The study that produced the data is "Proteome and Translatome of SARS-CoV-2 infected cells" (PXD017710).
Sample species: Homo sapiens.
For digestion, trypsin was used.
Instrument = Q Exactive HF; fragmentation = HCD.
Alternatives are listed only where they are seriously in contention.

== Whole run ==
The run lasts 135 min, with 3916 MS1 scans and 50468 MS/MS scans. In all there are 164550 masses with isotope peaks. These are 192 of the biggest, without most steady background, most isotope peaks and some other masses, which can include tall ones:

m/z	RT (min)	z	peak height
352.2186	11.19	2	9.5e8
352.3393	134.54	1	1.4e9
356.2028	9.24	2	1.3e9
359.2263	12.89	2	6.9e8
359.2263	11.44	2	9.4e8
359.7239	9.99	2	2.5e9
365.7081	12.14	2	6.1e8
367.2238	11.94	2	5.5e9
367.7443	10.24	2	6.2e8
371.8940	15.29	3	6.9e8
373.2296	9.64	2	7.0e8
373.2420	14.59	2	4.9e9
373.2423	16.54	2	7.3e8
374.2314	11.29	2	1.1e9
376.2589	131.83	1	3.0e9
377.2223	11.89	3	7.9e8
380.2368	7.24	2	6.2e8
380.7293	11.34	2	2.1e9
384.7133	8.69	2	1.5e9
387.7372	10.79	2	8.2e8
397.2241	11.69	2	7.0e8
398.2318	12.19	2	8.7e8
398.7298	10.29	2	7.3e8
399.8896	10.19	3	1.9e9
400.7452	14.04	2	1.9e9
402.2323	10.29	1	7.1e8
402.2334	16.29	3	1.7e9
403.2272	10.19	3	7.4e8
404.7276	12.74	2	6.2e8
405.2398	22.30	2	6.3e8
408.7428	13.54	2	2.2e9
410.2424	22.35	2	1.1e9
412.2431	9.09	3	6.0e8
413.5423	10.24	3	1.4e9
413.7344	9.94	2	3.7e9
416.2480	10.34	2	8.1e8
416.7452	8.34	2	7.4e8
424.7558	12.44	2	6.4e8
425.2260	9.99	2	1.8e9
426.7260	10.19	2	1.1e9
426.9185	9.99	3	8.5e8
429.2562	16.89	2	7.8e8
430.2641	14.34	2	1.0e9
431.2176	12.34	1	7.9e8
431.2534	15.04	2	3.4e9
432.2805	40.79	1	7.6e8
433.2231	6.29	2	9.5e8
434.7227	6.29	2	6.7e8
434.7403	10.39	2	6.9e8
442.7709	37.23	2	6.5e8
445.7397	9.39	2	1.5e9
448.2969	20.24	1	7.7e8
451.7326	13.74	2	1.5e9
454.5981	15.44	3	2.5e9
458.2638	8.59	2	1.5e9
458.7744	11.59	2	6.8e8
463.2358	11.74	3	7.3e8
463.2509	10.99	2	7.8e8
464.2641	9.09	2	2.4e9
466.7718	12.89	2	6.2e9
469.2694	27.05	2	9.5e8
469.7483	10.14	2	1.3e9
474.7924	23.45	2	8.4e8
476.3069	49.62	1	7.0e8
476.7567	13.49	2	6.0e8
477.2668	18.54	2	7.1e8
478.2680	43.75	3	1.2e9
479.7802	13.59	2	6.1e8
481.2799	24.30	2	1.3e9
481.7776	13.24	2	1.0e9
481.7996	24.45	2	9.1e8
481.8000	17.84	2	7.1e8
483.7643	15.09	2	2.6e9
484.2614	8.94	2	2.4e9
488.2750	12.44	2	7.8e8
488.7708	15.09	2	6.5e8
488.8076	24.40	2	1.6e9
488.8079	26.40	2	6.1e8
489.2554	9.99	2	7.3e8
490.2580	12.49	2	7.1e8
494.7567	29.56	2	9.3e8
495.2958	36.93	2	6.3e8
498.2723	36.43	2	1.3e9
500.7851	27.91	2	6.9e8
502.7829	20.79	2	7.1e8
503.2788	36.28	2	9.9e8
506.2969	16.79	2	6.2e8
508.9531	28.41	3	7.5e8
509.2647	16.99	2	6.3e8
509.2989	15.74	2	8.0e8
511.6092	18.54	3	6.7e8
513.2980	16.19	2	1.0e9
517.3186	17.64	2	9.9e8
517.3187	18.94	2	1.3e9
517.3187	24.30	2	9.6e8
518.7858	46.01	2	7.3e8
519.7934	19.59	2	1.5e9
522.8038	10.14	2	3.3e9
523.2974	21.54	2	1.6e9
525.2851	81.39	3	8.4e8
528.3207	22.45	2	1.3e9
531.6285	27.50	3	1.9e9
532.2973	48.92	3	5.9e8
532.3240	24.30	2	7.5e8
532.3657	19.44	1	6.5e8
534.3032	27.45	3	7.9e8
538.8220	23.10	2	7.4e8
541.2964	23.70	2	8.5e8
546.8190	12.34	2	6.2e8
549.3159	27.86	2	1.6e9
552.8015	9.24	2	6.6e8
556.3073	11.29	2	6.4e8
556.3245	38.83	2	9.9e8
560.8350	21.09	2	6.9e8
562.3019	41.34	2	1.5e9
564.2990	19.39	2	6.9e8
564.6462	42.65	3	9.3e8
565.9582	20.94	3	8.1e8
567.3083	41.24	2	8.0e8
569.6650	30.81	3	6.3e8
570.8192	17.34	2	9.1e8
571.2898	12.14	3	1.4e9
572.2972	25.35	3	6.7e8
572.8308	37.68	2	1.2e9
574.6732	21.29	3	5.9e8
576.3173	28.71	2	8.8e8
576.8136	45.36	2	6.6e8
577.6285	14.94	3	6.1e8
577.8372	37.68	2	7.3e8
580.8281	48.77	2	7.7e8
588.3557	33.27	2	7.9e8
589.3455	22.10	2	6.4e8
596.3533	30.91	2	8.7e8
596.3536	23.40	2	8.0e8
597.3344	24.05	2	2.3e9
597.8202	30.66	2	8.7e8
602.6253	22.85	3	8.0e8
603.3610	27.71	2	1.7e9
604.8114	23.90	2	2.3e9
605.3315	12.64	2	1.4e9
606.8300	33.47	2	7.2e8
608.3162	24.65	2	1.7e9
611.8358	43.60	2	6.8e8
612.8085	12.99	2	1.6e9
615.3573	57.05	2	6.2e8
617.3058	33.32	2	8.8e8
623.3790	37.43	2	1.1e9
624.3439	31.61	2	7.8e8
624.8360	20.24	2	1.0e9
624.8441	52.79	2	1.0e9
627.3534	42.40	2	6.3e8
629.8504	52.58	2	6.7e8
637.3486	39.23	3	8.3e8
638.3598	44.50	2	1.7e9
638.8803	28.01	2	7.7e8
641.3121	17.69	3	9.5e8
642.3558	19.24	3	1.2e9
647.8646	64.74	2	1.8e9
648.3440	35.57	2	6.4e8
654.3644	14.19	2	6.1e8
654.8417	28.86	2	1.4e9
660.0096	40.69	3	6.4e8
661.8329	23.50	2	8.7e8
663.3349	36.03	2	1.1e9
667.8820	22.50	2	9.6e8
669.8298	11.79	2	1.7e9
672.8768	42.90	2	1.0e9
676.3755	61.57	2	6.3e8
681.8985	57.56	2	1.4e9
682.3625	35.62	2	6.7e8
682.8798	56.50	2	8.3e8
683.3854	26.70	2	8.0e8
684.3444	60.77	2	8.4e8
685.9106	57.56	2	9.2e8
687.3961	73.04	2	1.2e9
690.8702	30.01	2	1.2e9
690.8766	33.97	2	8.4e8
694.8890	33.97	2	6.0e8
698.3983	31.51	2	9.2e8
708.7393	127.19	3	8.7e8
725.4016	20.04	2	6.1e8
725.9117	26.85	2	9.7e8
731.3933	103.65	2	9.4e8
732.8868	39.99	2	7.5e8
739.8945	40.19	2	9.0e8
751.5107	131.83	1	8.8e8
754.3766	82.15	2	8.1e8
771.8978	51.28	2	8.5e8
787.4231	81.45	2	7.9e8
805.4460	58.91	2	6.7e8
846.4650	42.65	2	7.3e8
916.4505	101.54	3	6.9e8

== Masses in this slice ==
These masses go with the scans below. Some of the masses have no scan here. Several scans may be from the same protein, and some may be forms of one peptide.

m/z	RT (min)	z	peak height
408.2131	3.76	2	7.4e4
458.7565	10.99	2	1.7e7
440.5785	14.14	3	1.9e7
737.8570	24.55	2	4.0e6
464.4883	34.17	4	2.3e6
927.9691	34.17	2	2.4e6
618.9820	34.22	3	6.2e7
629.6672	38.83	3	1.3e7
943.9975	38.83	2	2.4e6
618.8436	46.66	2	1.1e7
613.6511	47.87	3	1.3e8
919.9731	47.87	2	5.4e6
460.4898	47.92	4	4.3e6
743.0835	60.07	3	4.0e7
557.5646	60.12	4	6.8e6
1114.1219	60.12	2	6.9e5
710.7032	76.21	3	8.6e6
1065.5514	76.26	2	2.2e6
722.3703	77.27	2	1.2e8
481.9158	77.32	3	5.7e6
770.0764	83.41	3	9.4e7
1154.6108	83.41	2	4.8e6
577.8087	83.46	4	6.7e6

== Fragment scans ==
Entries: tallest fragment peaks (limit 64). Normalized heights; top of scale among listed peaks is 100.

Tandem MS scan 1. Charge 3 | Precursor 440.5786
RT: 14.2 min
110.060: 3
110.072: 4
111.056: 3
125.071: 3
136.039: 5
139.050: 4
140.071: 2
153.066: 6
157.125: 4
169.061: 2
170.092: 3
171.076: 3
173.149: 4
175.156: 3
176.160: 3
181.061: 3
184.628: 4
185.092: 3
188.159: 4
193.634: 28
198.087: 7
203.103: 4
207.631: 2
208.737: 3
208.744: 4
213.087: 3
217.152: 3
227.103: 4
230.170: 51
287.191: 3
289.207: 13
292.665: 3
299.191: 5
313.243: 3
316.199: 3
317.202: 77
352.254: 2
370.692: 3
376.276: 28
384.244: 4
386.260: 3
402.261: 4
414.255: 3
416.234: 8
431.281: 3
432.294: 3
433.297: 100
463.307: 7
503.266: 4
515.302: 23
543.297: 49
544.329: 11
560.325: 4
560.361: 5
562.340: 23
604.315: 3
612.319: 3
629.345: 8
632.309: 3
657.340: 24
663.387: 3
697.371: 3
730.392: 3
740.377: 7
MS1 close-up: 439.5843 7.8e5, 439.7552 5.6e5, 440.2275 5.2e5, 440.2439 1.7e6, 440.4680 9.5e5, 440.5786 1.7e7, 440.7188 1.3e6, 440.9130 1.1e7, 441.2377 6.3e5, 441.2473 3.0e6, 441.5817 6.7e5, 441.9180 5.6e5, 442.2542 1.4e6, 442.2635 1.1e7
Rank 1: (tmt)-SPENTEGK(tmt), 99%
Source protein: High mobility group nucleosome-binding domain-containing protein 3 (HMGN3, Q15651)
Peak identities:
y1: 376.276
y2: 433.297
y2^2: 217.152
y3: 562.340
y4: 663.387
b1: 317.202
b2: 414.255
b3: 543.297
b4: 657.340
y3-18: 544.329
b5-18: 740.377
a1: 289.207
a2: 386.260
a3: 515.302
a4: 629.345
internal PE: 227.103
cleaved tag: 230.170

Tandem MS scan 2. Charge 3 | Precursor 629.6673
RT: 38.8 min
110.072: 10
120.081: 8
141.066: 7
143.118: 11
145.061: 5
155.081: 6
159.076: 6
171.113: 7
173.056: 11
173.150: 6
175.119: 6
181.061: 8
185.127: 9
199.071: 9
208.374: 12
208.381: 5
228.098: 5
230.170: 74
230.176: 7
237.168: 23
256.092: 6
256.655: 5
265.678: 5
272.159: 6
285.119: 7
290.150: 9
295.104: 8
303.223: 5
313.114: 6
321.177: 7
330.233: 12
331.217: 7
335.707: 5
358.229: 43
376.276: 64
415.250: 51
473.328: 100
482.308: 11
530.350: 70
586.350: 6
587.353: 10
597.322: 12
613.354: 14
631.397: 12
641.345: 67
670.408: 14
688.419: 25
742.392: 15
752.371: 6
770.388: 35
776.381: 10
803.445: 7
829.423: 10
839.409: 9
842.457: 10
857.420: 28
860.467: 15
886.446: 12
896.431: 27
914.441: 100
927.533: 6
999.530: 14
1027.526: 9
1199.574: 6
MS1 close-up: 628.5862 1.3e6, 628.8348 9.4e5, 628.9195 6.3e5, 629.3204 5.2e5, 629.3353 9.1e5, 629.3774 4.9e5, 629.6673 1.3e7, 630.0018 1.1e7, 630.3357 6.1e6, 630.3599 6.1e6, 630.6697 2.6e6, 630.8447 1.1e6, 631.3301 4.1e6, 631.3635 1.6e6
Rank 1: (tmt)-QGPEESGLGDGTGPK(tmt), 99%
Source protein: Unconventional myosin-XVIIIa (MYO18A, Q92614)
Peak identities:
y1: 376.276
y2: 473.328
y2^2: 237.168
y3: 530.350
y3^2: 265.678
y4: 631.397
y5: 688.419
y6: 803.445
y7: 860.467
b1: 358.229
b2: 415.250
b4: 641.345
b5: 770.388
b6: 857.420
b7: 914.441
b8: 1027.526
b10: 1199.574
y5-18: 670.408
y5-18^2: 335.707
y7-18: 842.457
b5-18: 752.371
b6-18: 839.409
b7-18: 896.431
a1: 330.233
a4: 613.354
a5: 742.392
a6: 829.423
a7: 886.446
a8: 999.530
internal GT-18: 141.066
internal GL-28: 143.118
internal SG: 145.061
internal GP: 155.081
internal GT: 159.076
internal GL: 171.113
internal GD: 173.056
cleaved tag: 230.170

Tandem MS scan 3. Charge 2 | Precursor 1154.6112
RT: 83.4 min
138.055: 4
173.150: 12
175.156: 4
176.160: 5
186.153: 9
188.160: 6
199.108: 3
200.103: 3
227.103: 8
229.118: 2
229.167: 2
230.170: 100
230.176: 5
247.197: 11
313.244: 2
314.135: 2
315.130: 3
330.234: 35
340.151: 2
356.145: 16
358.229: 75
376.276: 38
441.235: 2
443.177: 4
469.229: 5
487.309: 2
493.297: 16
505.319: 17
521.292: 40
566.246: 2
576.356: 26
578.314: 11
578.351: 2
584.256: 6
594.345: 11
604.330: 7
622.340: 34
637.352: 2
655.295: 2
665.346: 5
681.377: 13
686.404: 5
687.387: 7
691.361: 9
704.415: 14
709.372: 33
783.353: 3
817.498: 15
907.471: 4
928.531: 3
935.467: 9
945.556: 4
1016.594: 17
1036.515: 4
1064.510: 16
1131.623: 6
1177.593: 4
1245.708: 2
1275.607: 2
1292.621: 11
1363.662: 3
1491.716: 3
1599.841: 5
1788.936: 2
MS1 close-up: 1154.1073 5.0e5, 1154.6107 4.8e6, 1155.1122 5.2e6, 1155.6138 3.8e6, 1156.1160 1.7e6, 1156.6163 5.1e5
Rank 1: (tmt)-QYTSPEEIDAQLQAEK(tmt), 99%
Source protein: 28 kDa heat- and acid-stable phosphoprotein (PDAP1, Q13442)
Peak identities:
y1: 376.276
y2: 505.319
y3: 576.356
y4: 704.415
y5: 817.498
y6: 945.556
y7: 1016.594
y8: 1131.623
y12: 1599.841
b1: 358.229
b2: 521.292
b3: 622.340
b4: 709.372
b6: 935.467
b7: 1064.510
b8: 1177.593
b9: 1292.621
b10: 1363.662
b11: 1491.716
y2-18: 487.309
y4-18: 686.404
y6-17: 928.531
b3-18: 604.330
b4-18: 691.361
a1: 330.234
a2: 493.297
a3: 594.345
a4: 681.377
a6: 907.471
a7: 1036.515
internal PE-28: 199.108
internal AQ: 200.103
internal PE: 227.103
internal ID: 229.118
internal SPE: 314.135
internal DAQ: 315.130
internal PEE: 356.145
internal SPEE: 443.177
internal PEEI: 469.229
internal PEEID: 584.256
internal PEEIDA: 655.295
cleaved tag: 230.170

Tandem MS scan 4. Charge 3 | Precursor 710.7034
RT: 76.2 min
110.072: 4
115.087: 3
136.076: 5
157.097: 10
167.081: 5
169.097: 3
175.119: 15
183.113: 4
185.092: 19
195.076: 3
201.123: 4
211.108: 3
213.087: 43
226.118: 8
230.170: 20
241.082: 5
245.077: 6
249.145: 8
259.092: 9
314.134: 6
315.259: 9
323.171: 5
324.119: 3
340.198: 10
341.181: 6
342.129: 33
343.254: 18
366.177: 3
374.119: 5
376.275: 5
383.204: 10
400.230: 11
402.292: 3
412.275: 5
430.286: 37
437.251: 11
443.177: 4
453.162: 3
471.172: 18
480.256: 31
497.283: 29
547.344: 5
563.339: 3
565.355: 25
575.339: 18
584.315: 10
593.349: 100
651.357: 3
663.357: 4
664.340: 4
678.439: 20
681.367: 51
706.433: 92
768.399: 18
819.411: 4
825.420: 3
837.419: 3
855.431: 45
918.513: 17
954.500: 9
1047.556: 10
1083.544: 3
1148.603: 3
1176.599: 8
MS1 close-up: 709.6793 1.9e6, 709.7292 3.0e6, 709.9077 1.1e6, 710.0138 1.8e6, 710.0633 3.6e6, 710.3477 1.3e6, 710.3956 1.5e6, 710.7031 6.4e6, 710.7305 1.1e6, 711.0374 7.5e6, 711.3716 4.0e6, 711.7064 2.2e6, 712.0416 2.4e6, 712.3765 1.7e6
Rank 1: (tmt)-ISYIPDEEVSSPSPPQR, 99%
Source protein: Insulin-like growth factor 2 mRNA-binding protein 2 (IGF2BP2, Q9Y6M1)
Peak identities:
y1: 175.119
y3: 400.230
y4: 497.283
y4^2: 249.145
y5: 584.315
y6: 681.367
y7: 768.399
y8: 855.431
y9: 954.500
y10: 1083.544
b1: 343.254
b2: 430.286
b3: 593.349
b4: 706.433
b6: 918.513
b7: 1047.556
b8: 1176.599
y3-17: 383.204
y4-17: 480.256
y6-18: 663.357
y6-17: 664.340
y8-18: 837.419
b2-18: 412.275
b3-18: 575.339
a1: 315.259
a2: 402.292
a3: 565.355
a4: 678.439
a8: 1148.603
internal SP-28: 157.097
internal SP-18: 167.081
internal SP: 185.092
internal PD: 213.087
internal PQ: 226.118
internal EE-18: 241.082
internal DE: 245.077
internal EE: 259.092
internal PPQ: 323.171
internal PDE-18: 324.119
internal PDE: 342.129
internal DEE: 374.119
internal PDEE: 471.172
Y immonium: 136.076
cleaved tag: 230.170

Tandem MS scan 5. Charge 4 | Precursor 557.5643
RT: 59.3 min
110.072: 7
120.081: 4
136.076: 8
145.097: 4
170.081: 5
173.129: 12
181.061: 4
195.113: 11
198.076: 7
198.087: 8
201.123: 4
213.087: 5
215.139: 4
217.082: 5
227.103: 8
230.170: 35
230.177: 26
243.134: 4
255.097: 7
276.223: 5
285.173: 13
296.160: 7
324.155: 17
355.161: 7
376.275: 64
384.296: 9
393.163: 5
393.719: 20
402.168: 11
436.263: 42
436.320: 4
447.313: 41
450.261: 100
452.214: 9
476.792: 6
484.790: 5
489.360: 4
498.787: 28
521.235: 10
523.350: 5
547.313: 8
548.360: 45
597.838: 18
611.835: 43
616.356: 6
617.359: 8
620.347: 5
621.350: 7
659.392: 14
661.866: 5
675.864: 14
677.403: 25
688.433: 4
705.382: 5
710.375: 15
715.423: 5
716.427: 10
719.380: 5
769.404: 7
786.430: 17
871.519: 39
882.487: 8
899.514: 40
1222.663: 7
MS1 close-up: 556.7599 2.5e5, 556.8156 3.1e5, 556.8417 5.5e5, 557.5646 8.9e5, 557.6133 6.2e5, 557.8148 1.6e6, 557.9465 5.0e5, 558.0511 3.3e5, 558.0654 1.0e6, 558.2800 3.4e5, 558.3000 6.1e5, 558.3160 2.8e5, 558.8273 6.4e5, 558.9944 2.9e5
Rank 1: (tmt)-DREVGIPPEQSLETAK(tmt), 99%
Source protein: Actin-related protein 3 (ACTR3, P61158)
Peak identities:
y1: 376.275
y2: 447.313
y3: 548.360
y4: 677.403
b5: 786.430
b5^2: 393.719
b6: 899.514
b6^2: 450.261
b7^2: 498.787
b8^2: 547.313
b9: 1222.663
b9^2: 611.835
b10^2: 675.864
b11^2: 719.380
y4-18: 659.392
b5-17: 769.404
b6-17: 882.487
b11-18^2: 710.375
a6: 871.519
internal SL-28: 173.129
internal PP: 195.113
internal SL: 201.123
internal LE-28: 215.139
internal PE: 227.103
internal LE: 243.134
internal PPE: 324.155
internal PEQ: 355.161
internal PPEQ: 452.214
cleaved tag: 230.170

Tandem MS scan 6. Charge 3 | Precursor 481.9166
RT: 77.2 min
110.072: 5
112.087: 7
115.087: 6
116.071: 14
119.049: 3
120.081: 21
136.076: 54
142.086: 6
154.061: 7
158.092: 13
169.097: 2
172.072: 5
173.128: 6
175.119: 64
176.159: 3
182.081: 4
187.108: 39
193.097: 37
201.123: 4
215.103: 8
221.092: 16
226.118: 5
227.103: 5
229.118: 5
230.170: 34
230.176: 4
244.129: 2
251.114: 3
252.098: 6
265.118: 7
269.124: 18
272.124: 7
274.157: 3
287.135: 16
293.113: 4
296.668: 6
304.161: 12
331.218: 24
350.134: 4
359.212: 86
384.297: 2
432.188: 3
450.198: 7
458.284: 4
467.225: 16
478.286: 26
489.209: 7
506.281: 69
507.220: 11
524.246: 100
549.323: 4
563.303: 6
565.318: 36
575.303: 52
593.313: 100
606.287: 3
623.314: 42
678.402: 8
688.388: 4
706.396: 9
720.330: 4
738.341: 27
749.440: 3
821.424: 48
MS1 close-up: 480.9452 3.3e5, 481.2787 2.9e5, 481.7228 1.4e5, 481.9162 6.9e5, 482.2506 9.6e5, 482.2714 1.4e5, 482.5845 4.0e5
Rank 1: (tmt)-EFSIDVGYER, 99%
Source protein: Actin-related protein 3 (ACTR3, P61158)
Peak identities:
y1: 175.119
y2: 304.161
y3: 467.225
y4: 524.246
y5: 623.314
y6: 738.341
b1: 359.212
b2: 506.281
b3: 593.313
b4: 706.396
b5: 821.424
y1-17: 158.092
y2-17: 287.135
y3-17: 450.198
y4-17: 507.220
y5-17: 606.287
y6-18: 720.330
b3-18: 575.303
b4-18: 688.388
a1: 331.218
a2: 478.286
a3: 565.318
a4: 678.402
internal SI-28: 173.128
internal DV-28: 187.108
internal GY-28: 193.097
internal SI: 201.123
internal DV: 215.103
internal GY: 221.092
internal ID: 229.118
internal YE-28: 265.118
internal DVG: 272.124
internal YE: 293.113
internal GYE: 350.134
R-17 immonium: 112.087
F immonium: 120.081
Y immonium: 136.076
cleaved tag: 230.170

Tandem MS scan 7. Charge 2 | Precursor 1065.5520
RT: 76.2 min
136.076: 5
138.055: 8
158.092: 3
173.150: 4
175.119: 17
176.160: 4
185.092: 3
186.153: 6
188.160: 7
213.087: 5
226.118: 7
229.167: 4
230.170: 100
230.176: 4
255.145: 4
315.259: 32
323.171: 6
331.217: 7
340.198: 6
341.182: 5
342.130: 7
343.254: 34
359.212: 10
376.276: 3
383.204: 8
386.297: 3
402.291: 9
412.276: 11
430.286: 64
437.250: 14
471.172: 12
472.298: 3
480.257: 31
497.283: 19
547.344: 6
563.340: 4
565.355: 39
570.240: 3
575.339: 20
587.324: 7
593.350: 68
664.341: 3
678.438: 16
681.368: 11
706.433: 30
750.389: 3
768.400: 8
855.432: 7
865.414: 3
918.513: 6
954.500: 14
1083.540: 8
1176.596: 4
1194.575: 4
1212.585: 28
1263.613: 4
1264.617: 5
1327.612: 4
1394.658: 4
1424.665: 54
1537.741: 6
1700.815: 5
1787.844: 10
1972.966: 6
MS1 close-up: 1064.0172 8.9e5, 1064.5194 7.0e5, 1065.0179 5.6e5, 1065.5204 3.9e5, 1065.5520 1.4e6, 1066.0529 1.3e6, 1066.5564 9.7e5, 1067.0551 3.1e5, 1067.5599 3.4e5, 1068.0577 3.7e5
Same neutral mass as scan 4, in a different charge state and at about the same time. Shared peaks include that scan's b8, y1, y4, y6, y7, y8, y9 and y10.
Rank 1: (tmt)-ISYIPDEEVSSPSPPQR, 99%
Source protein: Insulin-like growth factor 2 mRNA-binding protein 2 (IGF2BP2, Q9Y6M1)
Peak identities:
y1: 175.119
y4: 497.283
y6: 681.368
y7: 768.400
y8: 855.432
y9: 954.500
y10: 1083.540
y11: 1212.585
y12: 1327.612
y13: 1424.665
y14: 1537.741
y15: 1700.815
y16: 1787.844
b1: 343.254
b2: 430.286
b3: 593.350
b4: 706.433
b6: 918.513
b8: 1176.596
y1-17: 158.092
y3-17: 383.204
y4-17: 480.257
y6-17: 664.341
y7-18: 750.389
y11-18: 1194.575
b2-18: 412.276
b3-18: 575.339
a1: 315.259
a2: 402.291
a3: 565.355
a4: 678.438
internal SP: 185.092
internal PD: 213.087
internal PQ: 226.118
internal PPQ: 323.171
internal PDE: 342.130
internal PDEE: 471.172
internal PDEEV: 570.240
Y immonium: 136.076
cleaved tag: 230.170

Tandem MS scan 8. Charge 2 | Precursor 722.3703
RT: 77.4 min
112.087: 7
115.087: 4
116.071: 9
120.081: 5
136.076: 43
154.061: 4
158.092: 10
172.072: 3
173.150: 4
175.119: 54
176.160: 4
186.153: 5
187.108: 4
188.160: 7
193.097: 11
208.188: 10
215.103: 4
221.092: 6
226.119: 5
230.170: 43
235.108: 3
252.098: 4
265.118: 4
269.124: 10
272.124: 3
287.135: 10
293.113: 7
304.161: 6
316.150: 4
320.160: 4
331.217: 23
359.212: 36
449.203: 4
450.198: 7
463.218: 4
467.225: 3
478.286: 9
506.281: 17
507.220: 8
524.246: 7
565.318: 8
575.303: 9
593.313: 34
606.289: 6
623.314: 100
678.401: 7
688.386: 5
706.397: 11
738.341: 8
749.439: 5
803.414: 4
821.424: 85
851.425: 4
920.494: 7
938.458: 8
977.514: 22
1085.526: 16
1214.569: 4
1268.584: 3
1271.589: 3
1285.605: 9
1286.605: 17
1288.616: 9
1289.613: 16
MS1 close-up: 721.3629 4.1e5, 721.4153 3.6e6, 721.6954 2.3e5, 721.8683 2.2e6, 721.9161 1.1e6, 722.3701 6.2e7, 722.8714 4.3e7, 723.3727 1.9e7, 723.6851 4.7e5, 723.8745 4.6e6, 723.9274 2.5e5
The same neutral mass as scan 6, in a different charge state and at about the same time. Shared peaks include that scan's b4, b5, y1, y2, y3, y4, y5 and y6.
Rank 1: (tmt)-EFSIDVGYER, 99%
Source protein: Actin-related protein 3 (ACTR3, P61158)
Peak identities:
y1: 175.119
y2: 304.161
y3: 467.225
y4: 524.246
y5: 623.314
y6: 738.341
y7: 851.425
y8: 938.458
y9: 1085.526
b1: 359.212
b2: 506.281
b3: 593.313
b4: 706.397
b5: 821.424
b6: 920.494
b7: 977.514
y1-17: 158.092
y2-17: 287.135
y3-17: 450.198
y4-17: 507.220
y5-17: 606.289
b3-18: 575.303
b4-18: 688.386
b5-18: 803.414
a1: 331.217
a2: 478.286
a3: 565.318
a4: 678.401
internal DV-28: 187.108
internal GY-28: 193.097
internal DV: 215.103
internal GY: 221.092
internal FS: 235.108
internal YE-28: 265.118
internal DVG: 272.124
internal YE: 293.113
internal SID: 316.150
internal VGY: 320.160
internal VGYE: 449.203
internal FSID: 463.218
R-17 immonium: 112.087
F immonium: 120.081
Y immonium: 136.076
cleaved tag: 230.170

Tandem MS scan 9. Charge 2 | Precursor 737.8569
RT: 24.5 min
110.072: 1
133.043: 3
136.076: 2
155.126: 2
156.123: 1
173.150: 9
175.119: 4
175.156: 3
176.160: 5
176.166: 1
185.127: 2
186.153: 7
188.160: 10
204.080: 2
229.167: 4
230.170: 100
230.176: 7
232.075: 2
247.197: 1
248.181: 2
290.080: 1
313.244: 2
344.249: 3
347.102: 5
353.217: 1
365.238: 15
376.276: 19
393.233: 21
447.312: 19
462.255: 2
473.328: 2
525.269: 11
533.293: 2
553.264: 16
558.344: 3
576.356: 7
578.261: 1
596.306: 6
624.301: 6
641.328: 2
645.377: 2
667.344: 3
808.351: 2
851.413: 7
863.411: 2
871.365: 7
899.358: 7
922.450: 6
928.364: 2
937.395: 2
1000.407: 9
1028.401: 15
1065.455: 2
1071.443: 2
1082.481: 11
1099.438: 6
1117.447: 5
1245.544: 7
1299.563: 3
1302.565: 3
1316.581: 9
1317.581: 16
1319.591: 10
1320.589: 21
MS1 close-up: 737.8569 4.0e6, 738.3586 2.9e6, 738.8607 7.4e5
Rank 1: (tmt)-YC(cam)ADC(cam)EAK(tmt), 98%
Source protein: Stromal membrane-associated protein 1 (SMAP1, Q8IYB5)
Peak identities:
y1: 376.276
y2: 447.312
y3: 576.356
y5: 851.413
y6: 922.450
y7: 1082.481
b1: 393.233
b2: 553.264
b3: 624.301
b5: 899.358
b6: 1028.401
b7: 1099.438
y3-18: 558.344
y7-17: 1065.455
a1: 365.238
a2: 525.269
a3: 596.306
a5: 871.365
a6: 1000.407
a7: 1071.443
internal C(cam)AD: 347.102
C(cam) immonium: 133.043
Y immonium: 136.076
cleaved tag: 230.170

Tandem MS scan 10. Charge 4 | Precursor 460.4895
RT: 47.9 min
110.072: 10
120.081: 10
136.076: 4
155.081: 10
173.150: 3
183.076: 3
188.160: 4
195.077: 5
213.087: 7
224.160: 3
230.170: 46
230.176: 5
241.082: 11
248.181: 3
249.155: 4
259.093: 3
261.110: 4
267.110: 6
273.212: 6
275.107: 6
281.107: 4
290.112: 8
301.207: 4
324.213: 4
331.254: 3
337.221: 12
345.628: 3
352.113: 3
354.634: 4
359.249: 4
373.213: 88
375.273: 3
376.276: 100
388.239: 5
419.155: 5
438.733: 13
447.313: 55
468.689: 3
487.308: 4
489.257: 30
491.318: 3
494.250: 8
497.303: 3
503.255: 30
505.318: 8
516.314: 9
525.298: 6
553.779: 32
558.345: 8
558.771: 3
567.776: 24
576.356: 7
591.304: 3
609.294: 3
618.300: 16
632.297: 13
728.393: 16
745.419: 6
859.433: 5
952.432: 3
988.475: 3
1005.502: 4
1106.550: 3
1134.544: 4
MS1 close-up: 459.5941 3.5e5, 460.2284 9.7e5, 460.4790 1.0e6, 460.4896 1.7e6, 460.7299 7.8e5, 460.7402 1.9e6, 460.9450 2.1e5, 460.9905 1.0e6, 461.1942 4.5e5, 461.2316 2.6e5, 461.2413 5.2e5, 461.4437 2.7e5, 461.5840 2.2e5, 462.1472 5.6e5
Rank 1: (tmt)-FRPDMEEEEAK(tmt), 99%
Source protein: Proteasome subunit beta type-7 (PSMB7, Q99436)
Peak identities:
y1: 376.276
y2: 447.313
y2^2: 224.160
y3: 576.356
b4: 745.419
b4^2: 373.213
b5^2: 438.733
b6: 1005.502
b6^2: 503.255
b7: 1134.544
b7^2: 567.776
b8^2: 632.297
y1-17: 359.249
y3-18: 558.345
b2-17: 516.314
b4-17: 728.393
b5-17: 859.433
b6-17: 988.475
b6-18^2: 494.250
b7-18^2: 558.771
a7: 1106.550
internal PD: 213.087
internal EE-18: 241.082
internal EE: 259.093
F immonium: 120.081
cleaved tag: 230.170

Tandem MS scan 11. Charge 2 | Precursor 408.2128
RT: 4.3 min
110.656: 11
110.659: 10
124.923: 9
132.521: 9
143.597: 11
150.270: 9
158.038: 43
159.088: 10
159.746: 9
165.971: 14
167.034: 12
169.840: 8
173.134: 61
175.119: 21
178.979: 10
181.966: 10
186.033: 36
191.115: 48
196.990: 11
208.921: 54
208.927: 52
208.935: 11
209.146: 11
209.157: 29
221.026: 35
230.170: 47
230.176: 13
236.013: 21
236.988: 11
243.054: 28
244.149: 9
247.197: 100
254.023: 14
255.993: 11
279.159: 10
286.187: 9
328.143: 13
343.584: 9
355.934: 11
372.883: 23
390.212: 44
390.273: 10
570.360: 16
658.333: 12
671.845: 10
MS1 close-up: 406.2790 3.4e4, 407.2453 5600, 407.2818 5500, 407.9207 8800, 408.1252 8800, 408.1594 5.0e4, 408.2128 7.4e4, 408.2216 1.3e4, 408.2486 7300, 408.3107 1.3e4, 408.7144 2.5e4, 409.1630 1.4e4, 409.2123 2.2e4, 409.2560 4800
Rank 1: unknown

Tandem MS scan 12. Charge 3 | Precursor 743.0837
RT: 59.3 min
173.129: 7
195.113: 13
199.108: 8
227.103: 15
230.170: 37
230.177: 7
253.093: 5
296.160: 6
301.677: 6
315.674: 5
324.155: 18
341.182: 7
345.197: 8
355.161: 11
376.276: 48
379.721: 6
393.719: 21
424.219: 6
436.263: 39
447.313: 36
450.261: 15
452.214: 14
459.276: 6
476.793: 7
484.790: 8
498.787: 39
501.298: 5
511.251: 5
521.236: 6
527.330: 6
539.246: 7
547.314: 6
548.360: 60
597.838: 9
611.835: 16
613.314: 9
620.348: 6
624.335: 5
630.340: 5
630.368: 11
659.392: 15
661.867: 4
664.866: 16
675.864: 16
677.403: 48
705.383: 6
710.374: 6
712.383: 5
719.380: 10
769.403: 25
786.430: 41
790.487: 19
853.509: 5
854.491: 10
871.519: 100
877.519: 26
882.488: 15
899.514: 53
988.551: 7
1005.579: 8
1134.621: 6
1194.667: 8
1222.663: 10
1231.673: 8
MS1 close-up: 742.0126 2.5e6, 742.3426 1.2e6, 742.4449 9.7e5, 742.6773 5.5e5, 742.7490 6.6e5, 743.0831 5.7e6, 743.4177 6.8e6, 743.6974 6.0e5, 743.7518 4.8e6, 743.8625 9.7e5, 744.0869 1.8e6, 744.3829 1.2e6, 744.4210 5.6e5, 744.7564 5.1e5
Same neutral mass as scan 5, at another charge and at about the same time. Recurring here: that scan's b9, b9^2, b10^2, b11^2, y1, y2, y3 and y4.
Rank 1: (tmt)-DREVGIPPEQSLETAK(tmt), 99%
Source protein: Actin-related protein 3 (ACTR3, P61158)
Peak identities:
y1: 376.276
y2: 447.313
y3: 548.360
y4: 677.403
y5: 790.487
y6: 877.519
y7: 1005.579
y8: 1134.621
y9: 1231.673
y10^2: 664.866
b1: 345.197
b2: 501.298
b3: 630.340
b3^2: 315.674
b5: 786.430
b5^2: 393.719
b6: 899.514
b6^2: 450.261
b7^2: 498.787
b8^2: 547.314
b9: 1222.663
b9^2: 611.835
b10^2: 675.864
b11^2: 719.380
y4-18: 659.392
y7-17: 988.551
b3-17: 613.314
b4-17: 712.383
b5-17: 769.403
b6-17: 882.488
b11-18^2: 710.374
a6: 871.519
a9: 1194.667
internal PP: 195.113
internal PE-28: 199.108
internal PE: 227.103
internal PPE: 324.155
internal PEQ: 355.161
internal PPEQ: 452.214
internal PPEQS: 539.246
cleaved tag: 230.170

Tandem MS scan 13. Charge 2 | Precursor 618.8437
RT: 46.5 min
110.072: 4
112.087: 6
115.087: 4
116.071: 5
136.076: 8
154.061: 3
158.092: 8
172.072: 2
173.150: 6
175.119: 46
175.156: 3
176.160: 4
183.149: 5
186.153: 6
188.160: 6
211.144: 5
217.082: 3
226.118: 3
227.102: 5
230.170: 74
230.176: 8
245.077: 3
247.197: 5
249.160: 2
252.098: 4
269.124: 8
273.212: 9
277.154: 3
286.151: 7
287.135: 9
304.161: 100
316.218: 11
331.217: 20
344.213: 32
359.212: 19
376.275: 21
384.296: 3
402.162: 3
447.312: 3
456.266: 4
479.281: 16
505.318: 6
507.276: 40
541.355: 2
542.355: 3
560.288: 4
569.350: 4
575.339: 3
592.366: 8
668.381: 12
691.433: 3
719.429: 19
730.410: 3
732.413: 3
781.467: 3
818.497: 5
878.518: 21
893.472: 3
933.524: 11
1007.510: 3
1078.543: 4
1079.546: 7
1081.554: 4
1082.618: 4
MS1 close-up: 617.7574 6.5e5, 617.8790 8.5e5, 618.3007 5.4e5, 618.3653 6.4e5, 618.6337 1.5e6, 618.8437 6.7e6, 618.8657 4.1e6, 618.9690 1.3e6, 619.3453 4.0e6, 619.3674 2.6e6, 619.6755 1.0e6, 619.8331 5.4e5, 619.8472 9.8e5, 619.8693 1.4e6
Rank 1: (tmt)-NYIVVDER, 99%
Source protein: Unconventional myosin-XVIIIa (MYO18A, Q92614)
Peak identities:
y1: 175.119
y2: 304.161
y6: 730.410
y7: 893.472
b1: 344.213
b2: 507.276
b4: 719.429
b5: 818.497
b6: 933.524
y1-17: 158.092
y2-18: 286.151
y2-17: 287.135
y3-17: 402.162
a1: 316.218
a2: 479.281
a3: 592.366
a4: 691.433
internal DE-28: 217.082
internal DE: 245.077
internal YI-28: 249.160
internal YI: 277.154
R-17 immonium: 112.087
Y immonium: 136.076
cleaved tag: 230.170

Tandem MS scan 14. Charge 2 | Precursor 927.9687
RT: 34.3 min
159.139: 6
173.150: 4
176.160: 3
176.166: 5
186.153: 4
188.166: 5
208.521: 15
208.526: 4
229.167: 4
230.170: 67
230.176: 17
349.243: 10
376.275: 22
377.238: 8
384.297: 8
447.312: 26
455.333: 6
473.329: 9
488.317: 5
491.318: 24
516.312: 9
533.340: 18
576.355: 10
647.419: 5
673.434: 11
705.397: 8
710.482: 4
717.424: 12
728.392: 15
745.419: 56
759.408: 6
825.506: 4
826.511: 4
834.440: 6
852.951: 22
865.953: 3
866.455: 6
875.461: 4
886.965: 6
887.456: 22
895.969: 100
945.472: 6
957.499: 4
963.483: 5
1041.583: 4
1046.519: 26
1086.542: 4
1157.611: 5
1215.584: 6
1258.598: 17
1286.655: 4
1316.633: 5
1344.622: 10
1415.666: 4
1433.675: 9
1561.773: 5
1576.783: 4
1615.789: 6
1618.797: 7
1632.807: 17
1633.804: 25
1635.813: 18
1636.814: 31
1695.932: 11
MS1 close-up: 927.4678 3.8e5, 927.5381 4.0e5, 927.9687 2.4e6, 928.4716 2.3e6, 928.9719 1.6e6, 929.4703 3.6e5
Against scan 10, this peptide measures about 15.99 Da heavier. Shared peaks include that scan's b4, y1, y2 and y3.
Rank 1: (tmt)-FRPDM(ox)EEEEAK(tmt), 99%
Source protein: Proteasome subunit beta type-7 (PSMB7, Q99436)
Peak identities:
y1: 376.275
y2: 447.312
y3: 576.355
y4: 705.397
y5: 834.440
y6: 963.483
b1: 377.238
b2: 533.340
b4: 745.419
y6-18: 945.472
y7-64: 1046.519
y9-64: 1258.598
b2-17: 516.312
b4-17: 728.392
b6-64: 957.499
b7-64: 1086.542
b8-64: 1215.584
b9-64: 1344.622
b10-64: 1415.666
a1: 349.243
a4: 717.424
p-64^2: 895.969
cleaved tag: 230.170

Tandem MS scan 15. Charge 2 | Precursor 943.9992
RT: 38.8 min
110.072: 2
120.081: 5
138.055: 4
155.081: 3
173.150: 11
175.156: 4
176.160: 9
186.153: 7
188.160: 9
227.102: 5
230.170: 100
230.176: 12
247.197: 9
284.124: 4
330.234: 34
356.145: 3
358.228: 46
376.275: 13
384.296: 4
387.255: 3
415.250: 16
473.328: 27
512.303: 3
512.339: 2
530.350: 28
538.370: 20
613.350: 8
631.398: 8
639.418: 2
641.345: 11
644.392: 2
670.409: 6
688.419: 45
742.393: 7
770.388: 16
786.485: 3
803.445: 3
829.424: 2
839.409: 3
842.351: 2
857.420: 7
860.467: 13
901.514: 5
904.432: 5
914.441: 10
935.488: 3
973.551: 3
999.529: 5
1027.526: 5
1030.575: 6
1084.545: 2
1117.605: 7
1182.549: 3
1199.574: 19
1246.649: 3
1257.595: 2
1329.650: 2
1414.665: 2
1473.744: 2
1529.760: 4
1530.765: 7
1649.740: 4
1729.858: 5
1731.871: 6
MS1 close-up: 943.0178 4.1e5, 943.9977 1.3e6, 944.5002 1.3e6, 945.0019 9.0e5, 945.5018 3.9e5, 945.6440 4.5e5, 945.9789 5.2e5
Same neutral mass as scan 2, at another charge and at about the same time. Shared peaks include scan 2's b10, y1, y2, y3, y4, y5, y6 and y7.
Rank 1: (tmt)-QGPEESGLGDGTGPK(tmt), 99%
Source protein: Unconventional myosin-XVIIIa (MYO18A, Q92614)
Peak identities:
y1: 376.275
y2: 473.328
y3: 530.350
y4: 631.398
y5: 688.419
y6: 803.445
y7: 860.467
y8: 973.551
y9: 1030.575
y10: 1117.605
y11: 1246.649
y14: 1529.760
b1: 358.228
b2: 415.250
b3: 512.303
b4: 641.345
b5: 770.388
b6: 857.420
b7: 914.441
b8: 1027.526
b9: 1084.545
b10: 1199.574
b13: 1414.665
y3-18: 512.339
y5-18: 670.409
b6-18: 839.409
b10-17: 1182.549
a1: 330.234
a2: 387.255
a4: 613.350
a5: 742.393
a6: 829.424
a8: 999.529
p-17^2: 935.488
internal GP: 155.081
internal PE: 227.102
internal GPE: 284.124
internal PEE: 356.145
cleaved tag: 230.170

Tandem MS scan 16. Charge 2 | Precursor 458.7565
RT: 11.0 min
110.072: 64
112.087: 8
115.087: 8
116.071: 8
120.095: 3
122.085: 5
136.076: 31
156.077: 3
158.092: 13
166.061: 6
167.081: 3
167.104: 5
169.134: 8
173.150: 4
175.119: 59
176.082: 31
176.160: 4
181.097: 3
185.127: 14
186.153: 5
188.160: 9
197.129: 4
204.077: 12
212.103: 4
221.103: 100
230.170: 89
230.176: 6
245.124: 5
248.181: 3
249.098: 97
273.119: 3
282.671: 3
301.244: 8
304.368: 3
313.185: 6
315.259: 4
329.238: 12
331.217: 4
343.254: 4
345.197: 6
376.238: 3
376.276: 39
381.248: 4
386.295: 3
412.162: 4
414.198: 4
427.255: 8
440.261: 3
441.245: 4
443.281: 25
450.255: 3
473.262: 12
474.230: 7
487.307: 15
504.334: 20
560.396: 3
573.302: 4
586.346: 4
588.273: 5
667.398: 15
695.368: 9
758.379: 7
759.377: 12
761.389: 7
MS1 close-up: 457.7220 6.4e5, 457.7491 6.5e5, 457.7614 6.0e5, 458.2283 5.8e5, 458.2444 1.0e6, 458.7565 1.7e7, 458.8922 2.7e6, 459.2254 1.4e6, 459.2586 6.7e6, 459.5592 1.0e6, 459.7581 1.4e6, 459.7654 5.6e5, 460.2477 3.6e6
Rank 1: none found

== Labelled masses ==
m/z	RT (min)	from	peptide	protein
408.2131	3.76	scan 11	no label	-
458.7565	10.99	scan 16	no label	-
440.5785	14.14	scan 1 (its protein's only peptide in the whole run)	(tmt)-SPENTEGK(tmt)	HMGN3 (rests on one peptide)
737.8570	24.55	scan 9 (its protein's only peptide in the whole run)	(tmt)-YC(cam)ADC(cam)EAK(tmt)	SMAP1 (rests on one peptide)
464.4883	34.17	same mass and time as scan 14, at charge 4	(tmt)-FRPDM(ox)EEEEAK(tmt)	PSMB7
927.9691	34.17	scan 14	(tmt)-FRPDM(ox)EEEEAK(tmt)	PSMB7
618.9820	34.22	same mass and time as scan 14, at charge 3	(tmt)-FRPDM(ox)EEEEAK(tmt)	PSMB7
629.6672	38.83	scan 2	(tmt)-QGPEESGLGDGTGPK(tmt)	MYO18A
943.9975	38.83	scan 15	(tmt)-QGPEESGLGDGTGPK(tmt)	MYO18A
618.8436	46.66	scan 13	(tmt)-NYIVVDER	MYO18A
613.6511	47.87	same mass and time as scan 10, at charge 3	(tmt)-FRPDMEEEEAK(tmt)	PSMB7
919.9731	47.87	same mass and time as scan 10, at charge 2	(tmt)-FRPDMEEEEAK(tmt)	PSMB7
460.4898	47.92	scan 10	(tmt)-FRPDMEEEEAK(tmt)	PSMB7
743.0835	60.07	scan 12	(tmt)-DREVGIPPEQSLETAK(tmt)	ACTR3
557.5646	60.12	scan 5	(tmt)-DREVGIPPEQSLETAK(tmt)	ACTR3
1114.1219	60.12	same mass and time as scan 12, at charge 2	(tmt)-DREVGIPPEQSLETAK(tmt)	ACTR3
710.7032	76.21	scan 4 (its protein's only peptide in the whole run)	(tmt)-ISYIPDEEVSSPSPPQR	IGF2BP2 (rests on one peptide)
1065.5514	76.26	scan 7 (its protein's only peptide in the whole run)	(tmt)-ISYIPDEEVSSPSPPQR	IGF2BP2 (rests on one peptide)
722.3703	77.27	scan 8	(tmt)-EFSIDVGYER	ACTR3
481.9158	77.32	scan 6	(tmt)-EFSIDVGYER	ACTR3
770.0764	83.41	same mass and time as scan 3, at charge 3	(tmt)-QYTSPEEIDAQLQAEK(tmt)	PDAP1
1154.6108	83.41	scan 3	(tmt)-QYTSPEEIDAQLQAEK(tmt)	PDAP1
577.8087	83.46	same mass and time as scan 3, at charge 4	(tmt)-QYTSPEEIDAQLQAEK(tmt)	PDAP1

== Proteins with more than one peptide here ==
- Scans 2, 13 and 15: 2 peptides of Unconventional myosin-XVIIIa (MYO18A, Q92614). These scans cover residues 731-745 and 1139-1146 of its 2054 residues.
- Scans 5, 6, 8 and 12: 2 peptides of Actin-related protein 3 (ACTR3, P61158). These scans cover residues 210-225 and 266-275 of its 418 residues.